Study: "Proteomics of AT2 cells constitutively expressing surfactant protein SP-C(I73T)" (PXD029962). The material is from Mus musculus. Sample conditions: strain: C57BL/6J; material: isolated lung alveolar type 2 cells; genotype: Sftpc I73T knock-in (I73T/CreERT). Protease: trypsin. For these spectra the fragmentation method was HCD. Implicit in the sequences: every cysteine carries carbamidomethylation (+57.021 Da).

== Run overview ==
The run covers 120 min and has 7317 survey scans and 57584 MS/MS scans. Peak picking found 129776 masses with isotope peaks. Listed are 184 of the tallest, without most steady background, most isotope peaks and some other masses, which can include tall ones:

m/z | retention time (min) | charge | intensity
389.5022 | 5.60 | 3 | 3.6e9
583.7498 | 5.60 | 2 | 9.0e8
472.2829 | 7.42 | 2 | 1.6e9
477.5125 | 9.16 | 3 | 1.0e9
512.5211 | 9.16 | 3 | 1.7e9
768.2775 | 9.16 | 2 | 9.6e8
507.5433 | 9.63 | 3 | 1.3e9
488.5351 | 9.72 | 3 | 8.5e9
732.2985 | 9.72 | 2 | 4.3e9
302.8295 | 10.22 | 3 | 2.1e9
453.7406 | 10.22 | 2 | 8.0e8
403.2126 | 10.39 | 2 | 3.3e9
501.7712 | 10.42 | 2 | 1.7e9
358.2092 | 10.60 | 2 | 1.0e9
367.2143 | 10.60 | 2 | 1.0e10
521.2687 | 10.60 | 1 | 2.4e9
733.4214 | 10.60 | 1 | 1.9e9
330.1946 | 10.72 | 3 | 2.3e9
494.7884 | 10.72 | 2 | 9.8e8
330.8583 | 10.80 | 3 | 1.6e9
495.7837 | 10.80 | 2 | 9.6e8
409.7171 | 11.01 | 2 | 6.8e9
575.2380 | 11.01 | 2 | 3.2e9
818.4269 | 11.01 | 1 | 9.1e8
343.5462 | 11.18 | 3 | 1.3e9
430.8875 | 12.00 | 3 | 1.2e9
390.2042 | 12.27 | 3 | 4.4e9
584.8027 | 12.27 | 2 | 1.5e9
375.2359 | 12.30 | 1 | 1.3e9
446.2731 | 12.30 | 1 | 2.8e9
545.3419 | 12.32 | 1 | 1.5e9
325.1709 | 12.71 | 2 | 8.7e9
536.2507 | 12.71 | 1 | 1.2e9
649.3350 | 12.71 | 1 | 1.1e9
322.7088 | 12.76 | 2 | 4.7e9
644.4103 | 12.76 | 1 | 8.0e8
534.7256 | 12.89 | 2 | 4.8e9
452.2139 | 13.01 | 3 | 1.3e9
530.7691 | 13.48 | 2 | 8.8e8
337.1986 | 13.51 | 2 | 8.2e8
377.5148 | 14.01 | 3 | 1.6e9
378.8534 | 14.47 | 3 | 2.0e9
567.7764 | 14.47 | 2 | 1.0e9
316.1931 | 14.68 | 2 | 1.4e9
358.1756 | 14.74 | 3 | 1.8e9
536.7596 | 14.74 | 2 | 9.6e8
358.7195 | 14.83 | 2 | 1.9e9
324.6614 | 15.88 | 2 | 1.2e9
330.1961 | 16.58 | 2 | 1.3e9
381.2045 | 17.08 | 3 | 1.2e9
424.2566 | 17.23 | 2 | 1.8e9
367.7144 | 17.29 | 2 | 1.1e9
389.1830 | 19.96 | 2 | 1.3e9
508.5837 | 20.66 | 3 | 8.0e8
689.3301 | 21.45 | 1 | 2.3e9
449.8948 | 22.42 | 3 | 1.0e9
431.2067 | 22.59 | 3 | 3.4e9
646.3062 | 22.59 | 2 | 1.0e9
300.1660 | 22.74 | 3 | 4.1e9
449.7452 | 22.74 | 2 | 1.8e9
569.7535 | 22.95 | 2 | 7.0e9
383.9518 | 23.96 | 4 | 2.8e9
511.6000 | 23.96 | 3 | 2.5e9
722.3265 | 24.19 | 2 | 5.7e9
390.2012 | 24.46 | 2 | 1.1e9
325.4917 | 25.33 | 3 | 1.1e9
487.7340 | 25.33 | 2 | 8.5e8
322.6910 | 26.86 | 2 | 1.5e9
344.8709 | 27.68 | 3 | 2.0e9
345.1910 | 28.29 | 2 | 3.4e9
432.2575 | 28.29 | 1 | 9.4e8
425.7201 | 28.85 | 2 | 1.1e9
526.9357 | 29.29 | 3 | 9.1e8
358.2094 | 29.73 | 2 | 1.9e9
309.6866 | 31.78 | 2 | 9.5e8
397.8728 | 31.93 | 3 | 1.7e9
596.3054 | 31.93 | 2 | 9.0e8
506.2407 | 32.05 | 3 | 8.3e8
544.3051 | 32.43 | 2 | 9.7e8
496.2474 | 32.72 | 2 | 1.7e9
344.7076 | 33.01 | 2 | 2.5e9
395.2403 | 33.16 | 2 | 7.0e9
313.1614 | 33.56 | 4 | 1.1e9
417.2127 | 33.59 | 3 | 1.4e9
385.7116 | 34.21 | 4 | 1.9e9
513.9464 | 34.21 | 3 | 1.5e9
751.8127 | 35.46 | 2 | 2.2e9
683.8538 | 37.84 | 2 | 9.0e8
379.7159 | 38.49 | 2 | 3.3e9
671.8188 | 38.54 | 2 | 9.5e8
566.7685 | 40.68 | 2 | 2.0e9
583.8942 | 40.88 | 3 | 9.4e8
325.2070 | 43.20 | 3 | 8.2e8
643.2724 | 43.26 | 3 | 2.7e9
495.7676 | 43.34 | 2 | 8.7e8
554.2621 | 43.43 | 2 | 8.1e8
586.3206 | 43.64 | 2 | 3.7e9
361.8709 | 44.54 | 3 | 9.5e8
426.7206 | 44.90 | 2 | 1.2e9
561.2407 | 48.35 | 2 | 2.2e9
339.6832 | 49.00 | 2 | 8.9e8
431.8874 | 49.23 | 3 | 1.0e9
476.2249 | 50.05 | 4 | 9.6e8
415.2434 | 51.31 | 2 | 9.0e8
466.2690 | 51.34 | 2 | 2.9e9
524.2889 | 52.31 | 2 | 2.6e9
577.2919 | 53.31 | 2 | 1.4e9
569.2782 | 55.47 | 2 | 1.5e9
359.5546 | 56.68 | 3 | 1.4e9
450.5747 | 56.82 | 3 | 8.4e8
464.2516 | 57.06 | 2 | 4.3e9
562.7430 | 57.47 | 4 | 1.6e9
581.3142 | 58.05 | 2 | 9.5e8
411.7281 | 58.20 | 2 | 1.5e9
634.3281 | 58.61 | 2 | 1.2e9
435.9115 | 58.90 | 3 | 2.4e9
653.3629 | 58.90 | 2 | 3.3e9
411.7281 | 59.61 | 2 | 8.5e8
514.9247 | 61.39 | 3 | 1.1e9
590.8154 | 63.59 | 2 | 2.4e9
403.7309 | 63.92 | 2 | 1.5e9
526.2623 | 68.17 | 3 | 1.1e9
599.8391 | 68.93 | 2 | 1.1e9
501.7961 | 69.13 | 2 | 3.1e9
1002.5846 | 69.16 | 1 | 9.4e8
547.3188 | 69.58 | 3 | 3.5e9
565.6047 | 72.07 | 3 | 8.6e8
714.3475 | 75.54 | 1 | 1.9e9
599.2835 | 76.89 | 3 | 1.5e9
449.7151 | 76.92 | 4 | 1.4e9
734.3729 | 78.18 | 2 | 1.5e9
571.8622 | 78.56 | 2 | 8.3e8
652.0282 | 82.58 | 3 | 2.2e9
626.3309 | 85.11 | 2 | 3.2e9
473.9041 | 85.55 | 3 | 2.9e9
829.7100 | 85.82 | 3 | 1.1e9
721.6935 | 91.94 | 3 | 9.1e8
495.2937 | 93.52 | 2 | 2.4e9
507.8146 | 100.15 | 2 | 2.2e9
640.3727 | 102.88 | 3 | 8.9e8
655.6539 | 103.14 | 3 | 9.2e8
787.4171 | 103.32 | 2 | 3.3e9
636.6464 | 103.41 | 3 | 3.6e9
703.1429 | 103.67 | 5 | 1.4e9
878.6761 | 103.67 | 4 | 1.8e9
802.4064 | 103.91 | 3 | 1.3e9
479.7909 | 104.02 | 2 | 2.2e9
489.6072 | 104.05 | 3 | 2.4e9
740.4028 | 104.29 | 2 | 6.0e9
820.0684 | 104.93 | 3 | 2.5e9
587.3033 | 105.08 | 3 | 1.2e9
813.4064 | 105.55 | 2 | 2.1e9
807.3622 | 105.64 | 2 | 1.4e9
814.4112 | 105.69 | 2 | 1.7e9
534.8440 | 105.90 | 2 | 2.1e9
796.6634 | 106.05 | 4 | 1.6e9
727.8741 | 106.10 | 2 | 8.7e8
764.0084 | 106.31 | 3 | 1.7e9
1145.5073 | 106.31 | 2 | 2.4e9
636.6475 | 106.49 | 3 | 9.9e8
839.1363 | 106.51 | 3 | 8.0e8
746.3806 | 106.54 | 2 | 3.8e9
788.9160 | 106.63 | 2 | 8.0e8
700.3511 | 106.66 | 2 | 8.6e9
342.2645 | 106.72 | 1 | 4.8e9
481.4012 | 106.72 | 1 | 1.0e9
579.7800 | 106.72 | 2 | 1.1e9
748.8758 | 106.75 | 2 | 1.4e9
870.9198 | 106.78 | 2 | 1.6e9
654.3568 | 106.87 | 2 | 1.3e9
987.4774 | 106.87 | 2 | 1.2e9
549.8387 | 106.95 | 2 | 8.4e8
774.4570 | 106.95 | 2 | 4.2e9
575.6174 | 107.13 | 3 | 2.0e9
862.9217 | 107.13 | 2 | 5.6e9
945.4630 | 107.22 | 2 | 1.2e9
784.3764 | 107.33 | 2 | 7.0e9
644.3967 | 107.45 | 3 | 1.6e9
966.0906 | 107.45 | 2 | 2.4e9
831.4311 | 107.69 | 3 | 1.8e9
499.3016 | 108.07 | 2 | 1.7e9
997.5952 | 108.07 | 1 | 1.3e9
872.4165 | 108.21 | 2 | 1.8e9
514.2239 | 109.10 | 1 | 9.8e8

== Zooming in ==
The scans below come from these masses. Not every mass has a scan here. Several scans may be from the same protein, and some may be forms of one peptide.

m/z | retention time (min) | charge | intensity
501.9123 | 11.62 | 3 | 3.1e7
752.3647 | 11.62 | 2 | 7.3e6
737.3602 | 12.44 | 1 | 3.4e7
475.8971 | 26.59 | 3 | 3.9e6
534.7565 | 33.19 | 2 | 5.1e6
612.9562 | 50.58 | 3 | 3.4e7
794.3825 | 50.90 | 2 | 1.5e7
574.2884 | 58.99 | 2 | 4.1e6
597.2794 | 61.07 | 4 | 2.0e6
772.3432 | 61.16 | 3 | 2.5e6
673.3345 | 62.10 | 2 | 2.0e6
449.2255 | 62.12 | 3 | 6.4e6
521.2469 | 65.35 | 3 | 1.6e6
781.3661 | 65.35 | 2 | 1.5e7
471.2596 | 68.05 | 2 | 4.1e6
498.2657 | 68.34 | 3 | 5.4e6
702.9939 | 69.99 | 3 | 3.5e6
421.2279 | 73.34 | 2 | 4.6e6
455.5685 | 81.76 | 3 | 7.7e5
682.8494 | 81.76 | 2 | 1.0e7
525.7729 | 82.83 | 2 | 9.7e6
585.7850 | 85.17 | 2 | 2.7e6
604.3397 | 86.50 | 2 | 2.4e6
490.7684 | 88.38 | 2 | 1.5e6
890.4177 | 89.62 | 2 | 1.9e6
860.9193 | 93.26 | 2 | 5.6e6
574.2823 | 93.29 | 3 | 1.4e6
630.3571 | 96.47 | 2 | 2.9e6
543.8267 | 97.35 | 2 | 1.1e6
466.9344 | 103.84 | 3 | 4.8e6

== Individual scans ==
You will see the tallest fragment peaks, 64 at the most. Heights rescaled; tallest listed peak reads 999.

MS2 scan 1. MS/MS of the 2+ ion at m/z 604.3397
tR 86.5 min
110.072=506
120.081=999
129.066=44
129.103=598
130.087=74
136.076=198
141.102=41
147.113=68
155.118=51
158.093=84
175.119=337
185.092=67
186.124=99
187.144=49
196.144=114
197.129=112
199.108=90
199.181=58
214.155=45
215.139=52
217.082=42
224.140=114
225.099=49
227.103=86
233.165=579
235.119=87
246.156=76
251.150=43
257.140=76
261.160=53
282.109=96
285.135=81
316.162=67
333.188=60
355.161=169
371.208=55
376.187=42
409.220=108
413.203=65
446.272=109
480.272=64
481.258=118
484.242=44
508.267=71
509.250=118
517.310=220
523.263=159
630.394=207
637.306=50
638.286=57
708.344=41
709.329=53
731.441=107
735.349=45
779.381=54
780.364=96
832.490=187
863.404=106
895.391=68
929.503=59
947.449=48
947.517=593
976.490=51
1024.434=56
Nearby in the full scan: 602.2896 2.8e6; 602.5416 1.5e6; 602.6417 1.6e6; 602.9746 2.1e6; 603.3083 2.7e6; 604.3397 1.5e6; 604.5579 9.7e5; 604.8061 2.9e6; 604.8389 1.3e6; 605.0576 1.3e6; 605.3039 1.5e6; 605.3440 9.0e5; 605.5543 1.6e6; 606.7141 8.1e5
Peptide matches:
* FIDTTLAITGR | near certain, 99%
Source protein: Mitochondrial import inner membrane translocase subunit Tim8 B (Timm8b, P62077)
Fragment matches: F immonium 120.08; y1-NH3 158.09; y1 175.12; TL-CO internal 187.14; TL-H2O internal 197.13; TL internal 215.14; DT internal 217.08; a2 233.17; b2 261.16; y3-NH3 316.16; y3 333.19; b3 376.19; y4 446.27; y5 517.31; y6 630.39; y7 731.44; y8 832.49; y9-H2O 929.50; y9 947.52

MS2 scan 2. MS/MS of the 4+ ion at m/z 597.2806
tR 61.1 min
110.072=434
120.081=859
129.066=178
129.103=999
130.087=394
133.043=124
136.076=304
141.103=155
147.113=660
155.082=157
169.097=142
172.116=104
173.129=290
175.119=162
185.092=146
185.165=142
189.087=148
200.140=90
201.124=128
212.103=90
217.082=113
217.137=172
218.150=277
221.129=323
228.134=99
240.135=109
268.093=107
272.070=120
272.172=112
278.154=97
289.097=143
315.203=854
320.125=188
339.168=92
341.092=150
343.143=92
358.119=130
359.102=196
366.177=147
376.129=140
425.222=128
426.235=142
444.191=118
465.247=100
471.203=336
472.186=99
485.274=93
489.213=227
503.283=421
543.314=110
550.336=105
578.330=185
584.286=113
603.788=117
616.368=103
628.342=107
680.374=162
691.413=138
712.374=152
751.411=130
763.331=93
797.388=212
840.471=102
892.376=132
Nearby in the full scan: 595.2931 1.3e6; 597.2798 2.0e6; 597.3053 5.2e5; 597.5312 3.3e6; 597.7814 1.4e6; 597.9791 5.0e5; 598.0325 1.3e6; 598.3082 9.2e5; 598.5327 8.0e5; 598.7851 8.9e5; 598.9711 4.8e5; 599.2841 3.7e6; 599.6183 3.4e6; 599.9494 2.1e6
Peptide matches:
* QCSIINSETFSACHAHVEPAK | near certain, 99%
Source protein: Mucin-2 (Muc5ac, E9QAQ8)
Fragment matches: H immonium 110.07; F immonium 120.08; y1-H2O 129.10; y1-NH3 130.09; C(cam) immonium 133.04; PA-CO internal 141.10; y1 147.11; PA internal 169.10; SE-CO internal 189.09; y2-H2O 200.14; y2-NH3 201.12; SE internal 217.08; y2 218.15; IN internal 228.13; b2-NH3 272.07; b2 289.10; y3 315.20; b3-H2O 358.12; b3-NH3 359.10; HVE internal 366.18; b3 376.13; y4-H2O 426.24; b4-H2O 471.20; b4-NH3 472.19; b4 489.21; y5 543.31; b5-H2O 584.29; y11++ 603.79; y6 680.37; y7 751.41

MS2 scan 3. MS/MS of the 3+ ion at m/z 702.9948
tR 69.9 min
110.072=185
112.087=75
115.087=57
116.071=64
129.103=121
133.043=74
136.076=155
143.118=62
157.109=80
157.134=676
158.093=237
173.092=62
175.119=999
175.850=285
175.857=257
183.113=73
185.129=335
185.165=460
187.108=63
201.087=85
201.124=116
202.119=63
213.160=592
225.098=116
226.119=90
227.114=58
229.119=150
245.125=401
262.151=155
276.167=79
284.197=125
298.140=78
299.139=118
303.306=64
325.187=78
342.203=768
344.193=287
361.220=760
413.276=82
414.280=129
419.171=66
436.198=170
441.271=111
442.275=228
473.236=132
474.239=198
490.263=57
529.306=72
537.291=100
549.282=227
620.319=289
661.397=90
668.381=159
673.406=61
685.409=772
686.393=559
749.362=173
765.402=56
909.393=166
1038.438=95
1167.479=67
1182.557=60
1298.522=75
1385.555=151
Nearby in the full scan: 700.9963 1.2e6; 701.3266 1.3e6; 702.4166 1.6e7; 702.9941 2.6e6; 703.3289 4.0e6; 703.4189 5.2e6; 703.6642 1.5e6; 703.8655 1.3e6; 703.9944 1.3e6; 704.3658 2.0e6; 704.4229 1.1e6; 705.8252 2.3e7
Peptide matches:
* AIVITSHSMEECEALCTR | near certain, 99%
Source protein: Phospholipid-transporting ATPase ABCA3 (Abca3, Q8R420)
Fragment matches: H immonium 110.07; R-NH3 immonium 112.09; C(cam) immonium 133.04; y1-H2O 157.11; a2 157.13; y1-NH3 158.09; y1 175.12; b2 185.13; y2 276.17; b3 284.20; y3-NH3 419.17; y3 436.20; y4 549.28; y5 620.32; y6 749.36; y7 909.39; y8 1038.44; y9 1167.48; y10 1298.52; y11 1385.56

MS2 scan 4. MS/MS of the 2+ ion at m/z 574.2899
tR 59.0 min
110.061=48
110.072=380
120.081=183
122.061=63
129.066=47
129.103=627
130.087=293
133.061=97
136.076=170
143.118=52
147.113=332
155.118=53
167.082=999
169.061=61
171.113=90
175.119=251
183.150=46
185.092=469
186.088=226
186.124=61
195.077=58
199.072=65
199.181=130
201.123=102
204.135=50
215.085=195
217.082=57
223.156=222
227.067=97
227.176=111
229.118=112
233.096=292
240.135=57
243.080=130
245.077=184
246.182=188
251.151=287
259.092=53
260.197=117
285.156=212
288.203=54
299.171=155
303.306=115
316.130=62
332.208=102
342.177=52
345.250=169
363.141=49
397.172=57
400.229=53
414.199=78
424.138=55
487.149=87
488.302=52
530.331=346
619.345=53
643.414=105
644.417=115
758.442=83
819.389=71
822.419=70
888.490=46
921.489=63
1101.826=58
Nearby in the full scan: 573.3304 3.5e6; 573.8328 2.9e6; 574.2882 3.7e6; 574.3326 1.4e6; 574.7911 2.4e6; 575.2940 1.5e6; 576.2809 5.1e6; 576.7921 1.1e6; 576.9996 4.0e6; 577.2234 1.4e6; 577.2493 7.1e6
Peptide matches:
* EMEDLGQVVK | near certain, 99%
Source protein: Mucin-2 (Muc5ac, E9QAQ8)
Fragment matches: y1-H2O 129.10; y1-NH3 130.09; y1 147.11; a2 233.10; b2-H2O 243.08; y2 246.18; GQV internal 285.16; LGQ internal 299.17; y3 345.25; DLGQ internal 414.20; b4-H2O 487.15; y5 530.33; y6 643.41; y7 758.44

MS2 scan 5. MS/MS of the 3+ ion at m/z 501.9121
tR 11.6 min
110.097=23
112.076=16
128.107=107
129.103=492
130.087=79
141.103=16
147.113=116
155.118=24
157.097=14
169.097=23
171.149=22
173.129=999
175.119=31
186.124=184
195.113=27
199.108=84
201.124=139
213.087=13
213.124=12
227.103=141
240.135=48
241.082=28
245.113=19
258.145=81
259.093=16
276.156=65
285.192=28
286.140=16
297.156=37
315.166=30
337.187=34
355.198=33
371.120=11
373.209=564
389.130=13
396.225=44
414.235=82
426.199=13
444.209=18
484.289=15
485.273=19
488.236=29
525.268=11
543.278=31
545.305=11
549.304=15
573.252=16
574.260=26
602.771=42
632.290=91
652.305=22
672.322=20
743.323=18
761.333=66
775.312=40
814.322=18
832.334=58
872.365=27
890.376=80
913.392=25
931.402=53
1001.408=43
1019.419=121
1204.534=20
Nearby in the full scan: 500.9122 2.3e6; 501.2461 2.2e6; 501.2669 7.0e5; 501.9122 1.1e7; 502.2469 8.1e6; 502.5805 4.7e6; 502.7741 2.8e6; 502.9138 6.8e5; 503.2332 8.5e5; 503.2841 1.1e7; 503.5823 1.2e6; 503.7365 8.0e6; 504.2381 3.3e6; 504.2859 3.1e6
Peptide matches:
* TVVGKEEEGSDPEK | near certain, 99%
Source protein: Phospholipid-transporting ATPase ABCA3 (Abca3, Q8R420)
Fragment matches: y1-H2O 129.10; y1-NH3 130.09; y1 147.11; VG internal 157.10; a2 173.13; GK internal 186.12; PE-CO internal 199.11; b2 201.12; DP internal 213.09; PE internal 227.10; EE-H2O internal 241.08; y2-H2O 258.15; EE internal 259.09; y2 276.16; VGK internal 285.19; GKE-H2O internal 297.16; GKE internal 315.17; y3-H2O 355.20; y3 373.21; EGSD internal 389.13; VGKE internal 414.24; GKEE internal 444.21; y4 488.24; y10++ 574.26; y11++ 602.77; y6 632.29; y12++ 652.31; y7-H2O 743.32; y7 761.33; y8-H2O 872.37; y8 890.38; y9-H2O 1001.41; y9 1019.42; y11 1204.53

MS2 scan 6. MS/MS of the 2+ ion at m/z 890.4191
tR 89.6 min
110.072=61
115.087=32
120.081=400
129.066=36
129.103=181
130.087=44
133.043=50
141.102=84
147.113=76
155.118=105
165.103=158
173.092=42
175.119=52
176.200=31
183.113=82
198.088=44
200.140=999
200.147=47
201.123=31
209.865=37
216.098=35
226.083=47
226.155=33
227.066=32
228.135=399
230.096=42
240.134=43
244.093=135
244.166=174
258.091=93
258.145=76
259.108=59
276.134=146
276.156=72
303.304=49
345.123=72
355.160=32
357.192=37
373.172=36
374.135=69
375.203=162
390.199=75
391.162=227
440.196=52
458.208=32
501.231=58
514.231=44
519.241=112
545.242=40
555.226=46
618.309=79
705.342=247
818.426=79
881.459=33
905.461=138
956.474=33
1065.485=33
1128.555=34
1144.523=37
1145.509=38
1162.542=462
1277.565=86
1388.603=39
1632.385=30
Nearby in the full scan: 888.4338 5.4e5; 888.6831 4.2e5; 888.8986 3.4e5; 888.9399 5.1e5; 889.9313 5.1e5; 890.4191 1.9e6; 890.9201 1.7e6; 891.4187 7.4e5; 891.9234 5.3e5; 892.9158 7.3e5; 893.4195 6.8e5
Peptide matches:
* NIFQDPCSLSVENEK | near certain, 99%
Source protein: Mucin-2 (Muc5ac, E9QAQ8)
Fragment matches: F immonium 120.08; y1-H2O 129.10; y1-NH3 130.09; C(cam) immonium 133.04; y1 147.11; SL-H2O internal 183.11; a2 200.14; SL internal 201.12; QD-CO internal 216.10; b2 228.14; PC-CO internal 230.10; QD internal 244.09; PC internal 258.09; y2-H2O 258.15; FQ internal 276.13; y2 276.16; PCS internal 345.12; b3-H2O 357.19; y3-NH3 373.17; b3 375.20; y3 390.20; FQD internal 391.16; PCSL internal 458.21; y4-H2O 501.23; y4 519.24; PCSLS internal 545.24; y5 618.31; y6 705.34; y7 818.43; y8 905.46; y9 1065.49; y11 1277.57; y12-NH3 1388.60

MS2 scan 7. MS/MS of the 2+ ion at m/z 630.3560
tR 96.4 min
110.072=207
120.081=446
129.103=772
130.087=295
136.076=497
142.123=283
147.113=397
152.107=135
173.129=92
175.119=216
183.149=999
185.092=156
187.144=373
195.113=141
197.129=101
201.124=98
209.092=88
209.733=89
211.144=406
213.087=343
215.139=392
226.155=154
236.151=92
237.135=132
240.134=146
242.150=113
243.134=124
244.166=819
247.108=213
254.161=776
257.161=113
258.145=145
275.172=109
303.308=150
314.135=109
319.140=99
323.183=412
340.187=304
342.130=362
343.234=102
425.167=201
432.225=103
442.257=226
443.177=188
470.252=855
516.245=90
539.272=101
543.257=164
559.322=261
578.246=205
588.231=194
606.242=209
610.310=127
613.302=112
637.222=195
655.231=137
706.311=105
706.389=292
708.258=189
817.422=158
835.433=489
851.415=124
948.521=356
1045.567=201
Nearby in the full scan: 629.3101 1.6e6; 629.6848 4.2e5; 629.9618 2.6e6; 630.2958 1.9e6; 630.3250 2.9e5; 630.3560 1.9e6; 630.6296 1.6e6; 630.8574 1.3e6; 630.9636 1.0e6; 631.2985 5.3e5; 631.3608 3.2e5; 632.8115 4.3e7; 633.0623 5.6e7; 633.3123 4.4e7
Peptide matches:
* LTPLEFGNLQK | near certain, 99%
Source protein: Mucin-2 (Muc5ac, E9QAQ8)
Fragment matches: F immonium 120.08; y1-H2O 129.10; y1-NH3 130.09; y1 147.11; a2 187.14; b2-H2O 197.13; b2 215.14; y2-H2O 257.16; y2-NH3 258.15; y2 275.17; FGN internal 319.14; PLE internal 340.19; FGNL internal 432.23; y5 559.32; y6 706.39; y7-H2O 817.42; y7 835.43; y8 948.52; y9 1045.57

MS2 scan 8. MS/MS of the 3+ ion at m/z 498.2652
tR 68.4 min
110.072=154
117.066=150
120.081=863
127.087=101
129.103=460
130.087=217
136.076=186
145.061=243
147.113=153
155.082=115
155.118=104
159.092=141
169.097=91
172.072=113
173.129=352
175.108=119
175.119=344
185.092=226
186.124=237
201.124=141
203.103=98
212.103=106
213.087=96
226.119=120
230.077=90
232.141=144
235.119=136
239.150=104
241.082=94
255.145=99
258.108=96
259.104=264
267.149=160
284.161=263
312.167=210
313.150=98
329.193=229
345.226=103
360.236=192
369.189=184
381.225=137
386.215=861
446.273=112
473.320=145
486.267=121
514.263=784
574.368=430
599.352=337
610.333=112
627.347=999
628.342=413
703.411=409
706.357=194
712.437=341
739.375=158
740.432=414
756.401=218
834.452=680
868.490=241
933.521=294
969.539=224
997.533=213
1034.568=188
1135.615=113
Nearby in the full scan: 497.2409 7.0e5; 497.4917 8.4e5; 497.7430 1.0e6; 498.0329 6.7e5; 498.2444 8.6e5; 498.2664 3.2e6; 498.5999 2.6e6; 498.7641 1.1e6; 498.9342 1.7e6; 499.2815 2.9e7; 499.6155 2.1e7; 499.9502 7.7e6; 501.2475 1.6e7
Peptide matches:
* SGNVTTVMETIGRK | near certain, 99%
Source protein: Complex I assembly factor ACAD9, mitochondrial (Acad9, Q8JZN5)
Fragment matches: a2 117.07; y1-H2O 129.10; y1-NH3 130.09; b2 145.06; y1 147.11; b3 259.10; y3 360.24; y4 473.32; y5 574.37; y6 703.41; y7 834.45; y8 933.52; y9 1034.57; y10 1135.62

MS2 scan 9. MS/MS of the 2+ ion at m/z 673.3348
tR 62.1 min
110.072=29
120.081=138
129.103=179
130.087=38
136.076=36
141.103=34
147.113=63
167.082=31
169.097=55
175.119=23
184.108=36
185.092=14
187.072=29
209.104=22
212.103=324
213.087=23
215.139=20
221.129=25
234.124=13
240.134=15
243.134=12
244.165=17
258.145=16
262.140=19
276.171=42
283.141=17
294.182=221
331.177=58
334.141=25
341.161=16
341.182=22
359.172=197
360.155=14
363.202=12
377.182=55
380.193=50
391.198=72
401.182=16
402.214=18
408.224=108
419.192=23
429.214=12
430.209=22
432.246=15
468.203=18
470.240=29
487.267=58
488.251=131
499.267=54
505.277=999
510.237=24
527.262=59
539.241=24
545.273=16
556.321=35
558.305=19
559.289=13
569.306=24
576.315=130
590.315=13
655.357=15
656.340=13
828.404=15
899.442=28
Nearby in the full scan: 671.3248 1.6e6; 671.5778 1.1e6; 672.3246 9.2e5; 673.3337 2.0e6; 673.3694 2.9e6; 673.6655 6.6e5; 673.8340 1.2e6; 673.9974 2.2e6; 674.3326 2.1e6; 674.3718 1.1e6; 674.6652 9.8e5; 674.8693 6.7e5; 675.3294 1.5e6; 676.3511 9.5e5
Peptide matches:
* EGFLAMQHAVDK | very likely, 90%
Source protein: Phospholipid-transporting ATPase ABCA3 (Abca3, Q8R420)
Fragment matches: H immonium 110.07; F immonium 120.08; y1-H2O 129.10; y1-NH3 130.09; y1 147.11; b2 187.07; y2 262.14; b3 334.14; b4-H2O 429.21; y4 432.25; y5 569.31; y7 828.40; y8 899.44

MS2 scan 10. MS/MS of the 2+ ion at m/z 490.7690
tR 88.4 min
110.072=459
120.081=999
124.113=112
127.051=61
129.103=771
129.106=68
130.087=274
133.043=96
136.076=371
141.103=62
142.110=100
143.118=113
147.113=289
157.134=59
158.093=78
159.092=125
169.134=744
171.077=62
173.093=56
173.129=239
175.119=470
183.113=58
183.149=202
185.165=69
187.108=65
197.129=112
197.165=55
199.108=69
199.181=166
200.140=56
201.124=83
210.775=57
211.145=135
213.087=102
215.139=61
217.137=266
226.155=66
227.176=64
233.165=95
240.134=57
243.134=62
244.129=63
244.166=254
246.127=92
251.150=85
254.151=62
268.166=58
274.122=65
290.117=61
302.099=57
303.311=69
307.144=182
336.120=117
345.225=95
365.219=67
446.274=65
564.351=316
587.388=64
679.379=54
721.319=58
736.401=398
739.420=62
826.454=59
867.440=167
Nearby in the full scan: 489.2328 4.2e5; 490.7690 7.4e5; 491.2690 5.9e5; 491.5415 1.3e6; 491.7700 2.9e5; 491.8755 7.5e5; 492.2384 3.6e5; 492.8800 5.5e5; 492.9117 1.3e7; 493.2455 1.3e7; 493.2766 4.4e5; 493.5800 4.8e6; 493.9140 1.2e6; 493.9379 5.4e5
Peptide matches: unknown

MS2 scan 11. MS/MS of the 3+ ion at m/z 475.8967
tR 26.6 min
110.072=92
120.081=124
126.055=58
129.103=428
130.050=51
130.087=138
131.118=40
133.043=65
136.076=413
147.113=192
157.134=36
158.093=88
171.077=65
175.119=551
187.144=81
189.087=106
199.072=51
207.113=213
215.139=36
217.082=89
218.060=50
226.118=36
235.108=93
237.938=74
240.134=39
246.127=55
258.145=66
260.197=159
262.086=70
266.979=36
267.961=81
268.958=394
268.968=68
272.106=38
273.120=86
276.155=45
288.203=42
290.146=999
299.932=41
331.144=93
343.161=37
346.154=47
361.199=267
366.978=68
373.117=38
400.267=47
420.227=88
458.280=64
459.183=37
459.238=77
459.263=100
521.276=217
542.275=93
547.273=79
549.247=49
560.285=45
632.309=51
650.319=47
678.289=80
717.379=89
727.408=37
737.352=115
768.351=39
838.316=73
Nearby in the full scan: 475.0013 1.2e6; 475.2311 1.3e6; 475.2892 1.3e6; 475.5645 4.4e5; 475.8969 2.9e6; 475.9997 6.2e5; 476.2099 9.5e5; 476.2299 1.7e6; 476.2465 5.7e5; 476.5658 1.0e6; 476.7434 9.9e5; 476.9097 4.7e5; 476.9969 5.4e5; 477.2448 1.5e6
Peptide matches:
* KCGLTESETCLK | near certain, 99%
Source protein: Mucin-2 (Muc5ac, E9QAQ8)
Fragment matches: y1-H2O 129.10; y1-NH3 130.09; C(cam) immonium 133.04; y1 147.11; y2 260.20; b2-NH3 272.11; b3 346.15; y3 420.23; b4 459.24; y4 521.28; b5-H2O 542.28; b5 560.29; y5-H2O 632.31; y5 650.32; y6 737.35

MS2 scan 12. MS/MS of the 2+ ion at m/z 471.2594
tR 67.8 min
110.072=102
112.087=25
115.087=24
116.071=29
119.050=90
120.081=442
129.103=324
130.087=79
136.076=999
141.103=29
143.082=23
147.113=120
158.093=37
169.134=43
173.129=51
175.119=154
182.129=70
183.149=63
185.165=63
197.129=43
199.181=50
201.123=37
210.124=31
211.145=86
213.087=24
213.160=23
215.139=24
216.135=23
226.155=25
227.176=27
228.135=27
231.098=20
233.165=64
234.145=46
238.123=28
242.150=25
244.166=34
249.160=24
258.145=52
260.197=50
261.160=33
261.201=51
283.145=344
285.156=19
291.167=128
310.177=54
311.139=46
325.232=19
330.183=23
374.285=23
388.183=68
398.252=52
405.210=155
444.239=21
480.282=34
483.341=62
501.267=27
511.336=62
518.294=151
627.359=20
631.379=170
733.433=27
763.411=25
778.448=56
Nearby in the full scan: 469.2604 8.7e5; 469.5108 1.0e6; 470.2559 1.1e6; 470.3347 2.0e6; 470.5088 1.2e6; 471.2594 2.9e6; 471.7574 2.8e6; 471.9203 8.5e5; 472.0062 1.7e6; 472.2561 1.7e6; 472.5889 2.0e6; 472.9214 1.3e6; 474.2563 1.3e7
Peptide matches:
* YFILNGSK | near certain, 99%
Source protein: Complex I assembly factor ACAD9, mitochondrial (Acad9, Q8JZN5)
Fragment matches: F immonium 120.08; y1-H2O 129.10; y1-NH3 130.09; Y immonium 136.08; y1 147.11; IL-CO internal 199.18; y2-H2O 216.14; IL internal 227.18; LN internal 228.14; FI-CO internal 233.17; y2 234.15; FI internal 261.16; a2 283.15; LNG internal 285.16; y3 291.17; b2 311.14; y4-NH3 388.18; y4 405.21; y5-NH3 501.27; y5 518.29; y6 631.38; y7 778.45

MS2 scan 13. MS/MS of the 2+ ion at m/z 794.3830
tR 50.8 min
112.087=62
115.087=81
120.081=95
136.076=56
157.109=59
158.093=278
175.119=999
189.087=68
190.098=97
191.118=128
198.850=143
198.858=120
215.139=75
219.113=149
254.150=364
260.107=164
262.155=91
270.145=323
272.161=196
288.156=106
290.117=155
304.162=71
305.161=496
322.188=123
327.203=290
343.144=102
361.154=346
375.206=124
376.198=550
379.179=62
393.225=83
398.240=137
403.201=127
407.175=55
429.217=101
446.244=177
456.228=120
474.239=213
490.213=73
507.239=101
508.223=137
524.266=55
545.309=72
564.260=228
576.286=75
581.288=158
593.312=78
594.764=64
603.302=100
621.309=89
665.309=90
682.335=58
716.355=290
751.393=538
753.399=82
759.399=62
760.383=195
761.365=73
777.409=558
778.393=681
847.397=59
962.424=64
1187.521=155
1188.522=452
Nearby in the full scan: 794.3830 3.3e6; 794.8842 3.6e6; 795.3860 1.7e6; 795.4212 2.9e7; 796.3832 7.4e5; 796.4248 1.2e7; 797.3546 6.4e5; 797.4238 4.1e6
Peptide matches:
* TSVLPEDQDVAEER | very likely, 90%
Source protein: Phospholipid-transporting ATPase ABCA3 (Abca3, Q8R420)
Fragment matches: R-NH3 immonium 112.09; y1-H2O 157.11; y1-NH3 158.09; y1 175.12; b2 189.09; b3-H2O 270.15; b3 288.16; y2 304.16; y10 1187.52

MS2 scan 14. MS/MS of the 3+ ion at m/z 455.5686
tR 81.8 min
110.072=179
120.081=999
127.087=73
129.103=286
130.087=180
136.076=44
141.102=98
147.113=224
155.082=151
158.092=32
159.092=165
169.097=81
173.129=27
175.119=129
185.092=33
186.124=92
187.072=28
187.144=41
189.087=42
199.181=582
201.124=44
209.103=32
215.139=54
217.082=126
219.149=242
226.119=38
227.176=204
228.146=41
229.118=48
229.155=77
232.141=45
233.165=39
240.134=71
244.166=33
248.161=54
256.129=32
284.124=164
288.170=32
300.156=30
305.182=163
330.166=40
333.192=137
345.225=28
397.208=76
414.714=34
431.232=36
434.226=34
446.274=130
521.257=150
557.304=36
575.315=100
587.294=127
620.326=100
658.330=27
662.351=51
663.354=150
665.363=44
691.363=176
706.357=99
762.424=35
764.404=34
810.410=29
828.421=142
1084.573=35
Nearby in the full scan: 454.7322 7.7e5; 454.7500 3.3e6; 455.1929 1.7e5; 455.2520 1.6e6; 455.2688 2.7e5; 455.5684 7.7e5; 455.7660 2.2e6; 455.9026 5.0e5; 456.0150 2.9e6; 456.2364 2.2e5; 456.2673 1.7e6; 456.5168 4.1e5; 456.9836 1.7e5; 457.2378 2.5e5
Compared with scan 8, this peptide measures about 128.09 Da lighter. Shifted by that mass: that scan's y3 to 232.14 (y2 here), y4 to 345.23 (y3 here), y5 to 446.27 (y4 here), y6 to 575.32 (y5 here), y7 to 706.36 (y6 here).
Peptide matches:
* SGNVTTVMETIGR | very likely, 90%
Source protein: Complex I assembly factor ACAD9, mitochondrial (Acad9, Q8JZN5)
Fragment matches: y1-NH3 158.09; y1 175.12; y2 232.14; y3 345.23; y4 446.27; y5-H2O 557.30; y5 575.32; y6 706.36

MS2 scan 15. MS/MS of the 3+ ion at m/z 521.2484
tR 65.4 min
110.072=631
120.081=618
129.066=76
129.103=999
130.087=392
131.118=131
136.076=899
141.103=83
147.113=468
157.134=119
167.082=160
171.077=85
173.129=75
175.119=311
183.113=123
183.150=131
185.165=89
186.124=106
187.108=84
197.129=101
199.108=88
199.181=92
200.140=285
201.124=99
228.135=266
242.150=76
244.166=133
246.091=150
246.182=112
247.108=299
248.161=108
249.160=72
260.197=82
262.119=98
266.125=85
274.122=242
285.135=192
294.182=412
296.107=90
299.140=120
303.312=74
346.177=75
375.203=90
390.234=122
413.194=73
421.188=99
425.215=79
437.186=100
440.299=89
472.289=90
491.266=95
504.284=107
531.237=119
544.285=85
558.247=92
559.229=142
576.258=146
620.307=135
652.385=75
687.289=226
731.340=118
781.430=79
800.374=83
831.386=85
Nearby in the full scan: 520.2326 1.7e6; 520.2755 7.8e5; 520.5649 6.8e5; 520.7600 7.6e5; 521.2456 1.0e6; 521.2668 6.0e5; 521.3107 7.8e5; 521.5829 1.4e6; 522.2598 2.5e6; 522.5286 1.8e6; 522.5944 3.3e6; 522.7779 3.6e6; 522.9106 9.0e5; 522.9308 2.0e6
Peptide matches:
* LCYYIGATDDAATK | very likely, 90%
Source protein: Mesencephalic astrocyte-derived neurotrophic factor (Manf, Q9CXI5)
Fragment matches: y1-H2O 129.10; y1-NH3 130.09; Y immonium 136.08; y1 147.11; y4-NH3++ 187.11; IGA internal 242.15; y2 248.16; b2 274.12; y4 390.23; b3 437.19; y9-H2O 831.39

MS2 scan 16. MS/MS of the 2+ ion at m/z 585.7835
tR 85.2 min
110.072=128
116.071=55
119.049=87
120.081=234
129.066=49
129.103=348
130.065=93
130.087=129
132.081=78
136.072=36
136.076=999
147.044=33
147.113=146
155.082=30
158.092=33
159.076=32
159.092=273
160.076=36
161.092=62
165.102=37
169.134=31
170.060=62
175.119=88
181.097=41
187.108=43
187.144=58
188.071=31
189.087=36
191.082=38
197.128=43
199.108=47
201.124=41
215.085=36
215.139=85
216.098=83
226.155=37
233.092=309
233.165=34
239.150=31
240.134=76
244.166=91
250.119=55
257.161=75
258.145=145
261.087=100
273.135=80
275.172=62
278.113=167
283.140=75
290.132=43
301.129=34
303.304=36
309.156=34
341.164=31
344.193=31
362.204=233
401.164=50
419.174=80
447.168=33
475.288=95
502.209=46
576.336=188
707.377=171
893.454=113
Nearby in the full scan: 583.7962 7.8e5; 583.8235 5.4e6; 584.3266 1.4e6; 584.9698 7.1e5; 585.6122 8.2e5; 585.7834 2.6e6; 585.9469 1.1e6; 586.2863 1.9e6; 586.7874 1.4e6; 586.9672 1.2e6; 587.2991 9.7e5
Peptide matches:
* YNWMTLSQK | very likely, 90%
Source protein: Phospholipid-transporting ATPase ABCA3 (Abca3, Q8R420)
Fragment matches: y1-H2O 129.10; y1-NH3 130.09; Y immonium 136.08; y1 147.11; W immonium 159.09; TL-CO internal 187.14; TL-H2O internal 197.13; LS internal 201.12; TL internal 215.14; SQ internal 216.10; a2 250.12; y2-H2O 257.16; y2-NH3 258.15; b2-NH3 261.09; NW-CO internal 273.14; y2 275.17; b2 278.11; NW internal 301.13; y3-H2O 344.19; y3 362.20; WMT-H2O internal 401.16; WMT internal 419.17; b3-NH3 447.17; y4 475.29; y5 576.34; y6 707.38; y7 893.45

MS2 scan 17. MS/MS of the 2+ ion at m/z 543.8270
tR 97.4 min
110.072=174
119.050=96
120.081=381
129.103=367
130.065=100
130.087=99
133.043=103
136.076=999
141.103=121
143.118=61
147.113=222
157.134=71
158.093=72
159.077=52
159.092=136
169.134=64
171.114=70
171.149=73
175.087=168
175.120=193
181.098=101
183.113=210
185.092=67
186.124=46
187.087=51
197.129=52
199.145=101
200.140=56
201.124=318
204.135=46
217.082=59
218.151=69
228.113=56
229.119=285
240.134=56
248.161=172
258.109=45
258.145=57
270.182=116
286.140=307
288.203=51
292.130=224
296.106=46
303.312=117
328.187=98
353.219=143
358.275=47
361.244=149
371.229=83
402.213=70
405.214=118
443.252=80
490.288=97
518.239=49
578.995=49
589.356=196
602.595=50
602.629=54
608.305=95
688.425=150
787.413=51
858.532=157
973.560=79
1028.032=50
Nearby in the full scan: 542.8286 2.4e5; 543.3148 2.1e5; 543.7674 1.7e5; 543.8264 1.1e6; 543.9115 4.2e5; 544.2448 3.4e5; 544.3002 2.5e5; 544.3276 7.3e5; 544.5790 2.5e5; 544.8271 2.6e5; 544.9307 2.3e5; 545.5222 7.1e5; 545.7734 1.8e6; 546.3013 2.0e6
Peptide matches:
* LDGLVVELTK | near certain, 99%
Source protein: Mucin-2 (Muc5ac, E9QAQ8)
Fragment matches: y1-H2O 129.10; y1-NH3 130.09; y1 147.11; a2 201.12; b2 229.12; y2 248.16; a3 258.15; GLV internal 270.18; b3 286.14; VVE internal 328.19; y3 361.24; VELT internal 443.25; y4 490.29; y5 589.36; y6 688.43; y8 858.53; y9 973.56

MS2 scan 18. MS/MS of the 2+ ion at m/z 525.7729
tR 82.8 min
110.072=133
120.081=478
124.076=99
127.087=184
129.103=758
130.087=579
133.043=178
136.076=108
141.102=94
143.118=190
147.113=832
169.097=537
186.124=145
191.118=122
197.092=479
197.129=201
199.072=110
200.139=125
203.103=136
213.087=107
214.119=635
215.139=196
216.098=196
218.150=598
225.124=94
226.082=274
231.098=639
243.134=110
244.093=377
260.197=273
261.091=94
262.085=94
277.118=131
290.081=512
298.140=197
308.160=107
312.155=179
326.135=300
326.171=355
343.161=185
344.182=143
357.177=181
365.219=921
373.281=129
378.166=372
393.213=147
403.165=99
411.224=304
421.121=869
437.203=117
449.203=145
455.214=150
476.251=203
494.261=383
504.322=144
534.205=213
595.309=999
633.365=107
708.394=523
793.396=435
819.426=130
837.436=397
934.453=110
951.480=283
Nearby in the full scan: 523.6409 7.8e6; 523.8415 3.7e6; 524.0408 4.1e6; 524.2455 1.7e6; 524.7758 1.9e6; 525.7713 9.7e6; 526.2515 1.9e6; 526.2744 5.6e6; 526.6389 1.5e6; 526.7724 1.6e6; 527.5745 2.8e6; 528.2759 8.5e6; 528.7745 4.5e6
Peptide matches:
* SGICEMILK | very likely, 90%
Source protein: Mucin-2 (Muc5ac, E9QAQ8)
Fragment matches: y1-H2O 129.10; y1-NH3 130.09; C(cam) immonium 133.04; y1 147.11; y2 260.20; y3 373.28; y4 504.32; y5 633.37; y6 793.40

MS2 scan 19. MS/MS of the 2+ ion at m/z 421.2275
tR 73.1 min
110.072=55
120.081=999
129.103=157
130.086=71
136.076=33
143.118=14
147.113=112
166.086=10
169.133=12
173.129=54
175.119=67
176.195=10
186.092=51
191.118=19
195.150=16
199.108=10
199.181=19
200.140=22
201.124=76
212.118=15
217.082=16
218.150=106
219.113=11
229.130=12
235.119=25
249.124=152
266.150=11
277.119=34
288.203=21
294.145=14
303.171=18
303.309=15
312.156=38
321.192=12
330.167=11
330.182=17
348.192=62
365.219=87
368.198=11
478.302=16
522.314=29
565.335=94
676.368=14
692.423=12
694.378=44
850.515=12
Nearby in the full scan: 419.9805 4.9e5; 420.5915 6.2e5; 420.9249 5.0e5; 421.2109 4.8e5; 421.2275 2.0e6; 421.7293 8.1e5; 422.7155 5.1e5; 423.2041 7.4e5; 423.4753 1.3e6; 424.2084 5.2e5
Peptide matches:
* FESLFAK | near certain, 99%
Source protein: Phospholipid-transporting ATPase ABCA3 (Abca3, Q8R420)
Fragment matches: F immonium 120.08; y1-H2O 129.10; y1-NH3 130.09; y1 147.11; FA-CO internal 191.12; y2-H2O 200.14; y2-NH3 201.12; ES internal 217.08; y2 218.15; FA internal 219.11; a2 249.12; b2 277.12; ESL-H2O internal 312.16; ESL internal 330.17; y3-NH3 348.19; y3 365.22; y4 478.30; y5 565.34; y6-H2O 676.37; y6 694.38

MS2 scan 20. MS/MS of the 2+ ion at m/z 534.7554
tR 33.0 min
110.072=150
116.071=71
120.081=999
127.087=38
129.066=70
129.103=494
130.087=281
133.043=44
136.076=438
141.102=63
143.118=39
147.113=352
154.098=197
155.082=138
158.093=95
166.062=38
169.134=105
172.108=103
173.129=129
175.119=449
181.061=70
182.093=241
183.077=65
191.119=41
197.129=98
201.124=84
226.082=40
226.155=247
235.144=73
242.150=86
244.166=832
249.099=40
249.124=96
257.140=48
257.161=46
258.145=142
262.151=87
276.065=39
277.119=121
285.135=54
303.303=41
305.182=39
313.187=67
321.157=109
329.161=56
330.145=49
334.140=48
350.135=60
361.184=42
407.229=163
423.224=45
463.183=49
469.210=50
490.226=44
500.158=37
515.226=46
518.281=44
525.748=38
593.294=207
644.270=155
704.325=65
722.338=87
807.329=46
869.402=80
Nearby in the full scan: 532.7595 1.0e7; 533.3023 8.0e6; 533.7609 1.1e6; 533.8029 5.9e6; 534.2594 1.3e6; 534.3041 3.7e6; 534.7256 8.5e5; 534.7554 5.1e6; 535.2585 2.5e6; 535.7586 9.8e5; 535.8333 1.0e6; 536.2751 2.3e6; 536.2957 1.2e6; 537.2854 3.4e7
Peptide matches:
* QAFEGEYPK | near certain, 99%
Source protein: Conserved oligomeric Golgi complex subunit 5 (Cog5, Q8C0L8)
Fragment matches: F immonium 120.08; y1-H2O 129.10; y1-NH3 130.09; Y immonium 136.08; y1 147.11; a2 172.11; b2-H2O 182.09; b2-NH3 183.08; y2-H2O 226.16; y2 244.17; FE-CO internal 249.12; FE internal 277.12; b3-H2O 329.16; b3-NH3 330.15; FEG internal 334.14; GEY internal 350.14; y3 407.23; FEGE internal 463.18; b5-H2O 515.23; p-H2O++ 525.75; y5 593.29; b6-H2O 644.27; y6-H2O 704.33; y6 722.34; b7-H2O 807.33; y7 869.40

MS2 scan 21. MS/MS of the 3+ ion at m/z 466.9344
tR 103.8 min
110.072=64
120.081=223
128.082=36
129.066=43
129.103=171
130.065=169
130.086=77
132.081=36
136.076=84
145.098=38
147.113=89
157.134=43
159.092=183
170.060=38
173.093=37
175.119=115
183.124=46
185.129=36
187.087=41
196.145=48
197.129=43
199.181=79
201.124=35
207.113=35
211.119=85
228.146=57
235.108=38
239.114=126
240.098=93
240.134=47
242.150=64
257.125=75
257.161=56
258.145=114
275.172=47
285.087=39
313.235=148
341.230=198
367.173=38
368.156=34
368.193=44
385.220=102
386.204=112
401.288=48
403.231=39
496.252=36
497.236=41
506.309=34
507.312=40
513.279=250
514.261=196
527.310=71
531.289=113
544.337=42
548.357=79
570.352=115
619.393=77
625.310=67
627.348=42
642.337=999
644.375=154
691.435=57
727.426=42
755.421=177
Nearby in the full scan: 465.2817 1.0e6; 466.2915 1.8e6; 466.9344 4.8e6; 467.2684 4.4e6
Peptide matches:
* RAIWDLLQQQK | near certain, 99%
Source protein: Phospholipid-transporting ATPase ABCA3 (Abca3, Q8R420) (or a close relative)
Fragment matches: y1-H2O 129.10; y1-NH3 130.09; y1 147.11; AI-CO internal 157.13; W immonium 159.09; AI internal 185.13; b2-NH3 211.12; b2 228.15; LQ internal 242.15; QQ internal 257.13; y2-H2O 257.16; y2-NH3 258.15; y2 275.17; a3 313.24; b3 341.23; y3-H2O 385.22; y3-NH3 386.20; y3 403.23; y4-H2O 513.28; y4-NH3 514.26; b4 527.31; y4 531.29; b5-NH3 625.31; y5-NH3 627.35; b5 642.34; y5 644.38; a6 727.43; b6 755.42

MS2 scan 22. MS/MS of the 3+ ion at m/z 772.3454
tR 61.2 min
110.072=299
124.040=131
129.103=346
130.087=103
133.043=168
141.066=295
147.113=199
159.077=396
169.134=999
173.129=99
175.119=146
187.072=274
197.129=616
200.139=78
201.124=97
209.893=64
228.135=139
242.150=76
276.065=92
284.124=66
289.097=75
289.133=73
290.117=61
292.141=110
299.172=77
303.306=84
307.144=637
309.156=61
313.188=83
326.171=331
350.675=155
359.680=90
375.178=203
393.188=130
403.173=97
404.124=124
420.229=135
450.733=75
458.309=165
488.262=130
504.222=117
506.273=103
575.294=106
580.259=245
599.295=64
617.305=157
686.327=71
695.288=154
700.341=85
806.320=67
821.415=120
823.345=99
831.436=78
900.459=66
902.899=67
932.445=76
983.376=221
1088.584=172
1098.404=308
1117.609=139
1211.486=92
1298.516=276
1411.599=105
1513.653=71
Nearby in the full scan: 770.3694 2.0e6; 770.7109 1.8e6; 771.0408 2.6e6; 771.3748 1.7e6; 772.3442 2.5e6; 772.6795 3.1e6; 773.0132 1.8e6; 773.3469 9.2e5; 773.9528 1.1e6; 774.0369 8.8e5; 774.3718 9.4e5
Peptide matches:
* GEPVEPGHTISIDCQDCICK | near certain, 99%
Source protein: Mucin-2 (Muc5ac, E9QAQ8)
Fragment matches: H immonium 110.07; y1-H2O 129.10; y1-NH3 130.09; C(cam) immonium 133.04; y1 147.11; a2 159.08; b2 187.07; b3 284.12; y2-H2O 289.13; y2-NH3 290.12; PGH internal 292.14; y2 307.14; EPV internal 326.17; PGHT internal 393.19; y6-H2O++ 403.17; DCQ internal 404.12; y3 420.23; PGHTI internal 506.27; y4 580.26; PVEPGH internal 617.31; y5 695.29; y6-NH3 806.32; y6 823.35; y7 983.38; y8 1098.40; y9 1211.49; y10 1298.52; y11 1411.60

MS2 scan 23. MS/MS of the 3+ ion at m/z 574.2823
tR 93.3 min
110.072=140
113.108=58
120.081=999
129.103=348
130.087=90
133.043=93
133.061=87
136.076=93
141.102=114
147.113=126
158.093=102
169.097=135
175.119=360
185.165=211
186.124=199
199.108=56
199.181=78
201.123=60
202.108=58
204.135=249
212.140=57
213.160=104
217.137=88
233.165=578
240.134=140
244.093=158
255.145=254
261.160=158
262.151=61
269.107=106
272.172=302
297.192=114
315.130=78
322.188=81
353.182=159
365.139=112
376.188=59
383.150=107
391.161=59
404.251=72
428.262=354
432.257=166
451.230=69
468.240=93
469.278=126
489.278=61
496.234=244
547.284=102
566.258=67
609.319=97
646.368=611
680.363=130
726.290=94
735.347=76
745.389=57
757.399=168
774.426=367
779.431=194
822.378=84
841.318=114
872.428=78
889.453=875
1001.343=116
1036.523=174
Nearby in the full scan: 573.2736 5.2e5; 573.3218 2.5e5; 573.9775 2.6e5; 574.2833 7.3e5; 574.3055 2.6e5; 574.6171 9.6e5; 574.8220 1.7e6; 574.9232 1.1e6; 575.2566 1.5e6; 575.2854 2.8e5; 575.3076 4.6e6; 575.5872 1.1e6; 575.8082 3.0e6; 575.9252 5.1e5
Peptide matches:
* VLMLDEPTSGMDAVSR | very likely, 90%
Source protein: Phospholipid-transporting ATPase ABCA3 (Abca3, Q8R420)
Fragment matches: y1-NH3 158.09; y1 175.12; a2 185.17; b2 213.16; y2 262.15; y4 432.26; y5 547.28; y11-H2O++ 566.26; y7 735.35; y8 822.38

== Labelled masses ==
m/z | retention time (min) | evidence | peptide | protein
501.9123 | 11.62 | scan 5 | TVVGKEEEGSDPEK | Abca3
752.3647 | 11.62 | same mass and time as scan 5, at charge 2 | TVVGKEEEGSDPEK | Abca3
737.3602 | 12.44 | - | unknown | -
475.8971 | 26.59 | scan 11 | KCGLTESETCLK | Muc5ac
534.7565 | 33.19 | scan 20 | QAFEGEYPK | Cog5
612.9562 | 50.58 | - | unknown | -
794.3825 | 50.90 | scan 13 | TSVLPEDQDVAEER | Abca3
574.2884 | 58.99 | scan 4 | EMEDLGQVVK | Muc5ac
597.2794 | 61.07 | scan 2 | QCSIINSETFSACHAHVEPAK | Muc5ac
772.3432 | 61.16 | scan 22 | GEPVEPGHTISIDCQDCICK | Muc5ac
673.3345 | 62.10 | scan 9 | EGFLAMQHAVDK | Abca3
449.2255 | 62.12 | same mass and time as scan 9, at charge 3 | EGFLAMQHAVDK | Abca3
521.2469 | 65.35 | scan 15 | LCYYIGATDDAATK | Manf
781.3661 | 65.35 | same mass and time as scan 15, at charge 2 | LCYYIGATDDAATK | Manf
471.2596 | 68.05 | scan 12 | YFILNGSK | Acad9
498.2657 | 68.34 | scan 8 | SGNVTTVMETIGRK | Acad9
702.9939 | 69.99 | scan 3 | AIVITSHSMEECEALCTR | Abca3
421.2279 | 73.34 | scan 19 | FESLFAK | Abca3
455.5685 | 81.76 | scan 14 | SGNVTTVMETIGR | Acad9
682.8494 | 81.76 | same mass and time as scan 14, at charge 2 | SGNVTTVMETIGR | Acad9
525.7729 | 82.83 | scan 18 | SGICEMILK | Muc5ac
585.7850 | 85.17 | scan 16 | YNWMTLSQK | Abca3
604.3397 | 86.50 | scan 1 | FIDTTLAITGR | Timm8b
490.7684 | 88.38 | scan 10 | unknown | -
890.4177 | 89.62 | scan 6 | NIFQDPCSLSVENEK | Muc5ac
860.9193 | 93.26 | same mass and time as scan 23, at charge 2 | VLMLDEPTSGMDAVSR | Abca3
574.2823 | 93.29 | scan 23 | VLMLDEPTSGMDAVSR | Abca3
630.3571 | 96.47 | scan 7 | LTPLEFGNLQK | Muc5ac
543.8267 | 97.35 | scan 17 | LDGLVVELTK | Muc5ac
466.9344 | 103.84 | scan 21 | RAIWDLLQQQK | Abca3 (or a close relative)

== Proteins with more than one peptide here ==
- Scans 2, 4, 6, 7, 11, 17, 18 and 22: 8 peptides of Mucin-2 (Muc5ac, E9QAQ8). These scans cover residues 139-148, 229-239, 262-270, 476-487, 610-624, 1093-1113, 1818-1827 and 3085-3104 of its 3455 residues.
- Scans 3, 5, 9, 13, 16, 19, 21 and 23: 8 peptides of Phospholipid-transporting ATPase ABCA3 (Abca3, Q8R420). These scans cover residues 209-220, 396-404, 499-512, 685-711, 806-812, 1352-1365 and 1566-1583 of its 1704 residues. 1 of the peptides could also come from a close relative.
- Scans 8, 12 and 14: 3 peptides of Complex I assembly factor ACAD9, mitochondrial (Acad9, Q8JZN5). These scans cover residues 208-215 and 461-474 of its 625 residues.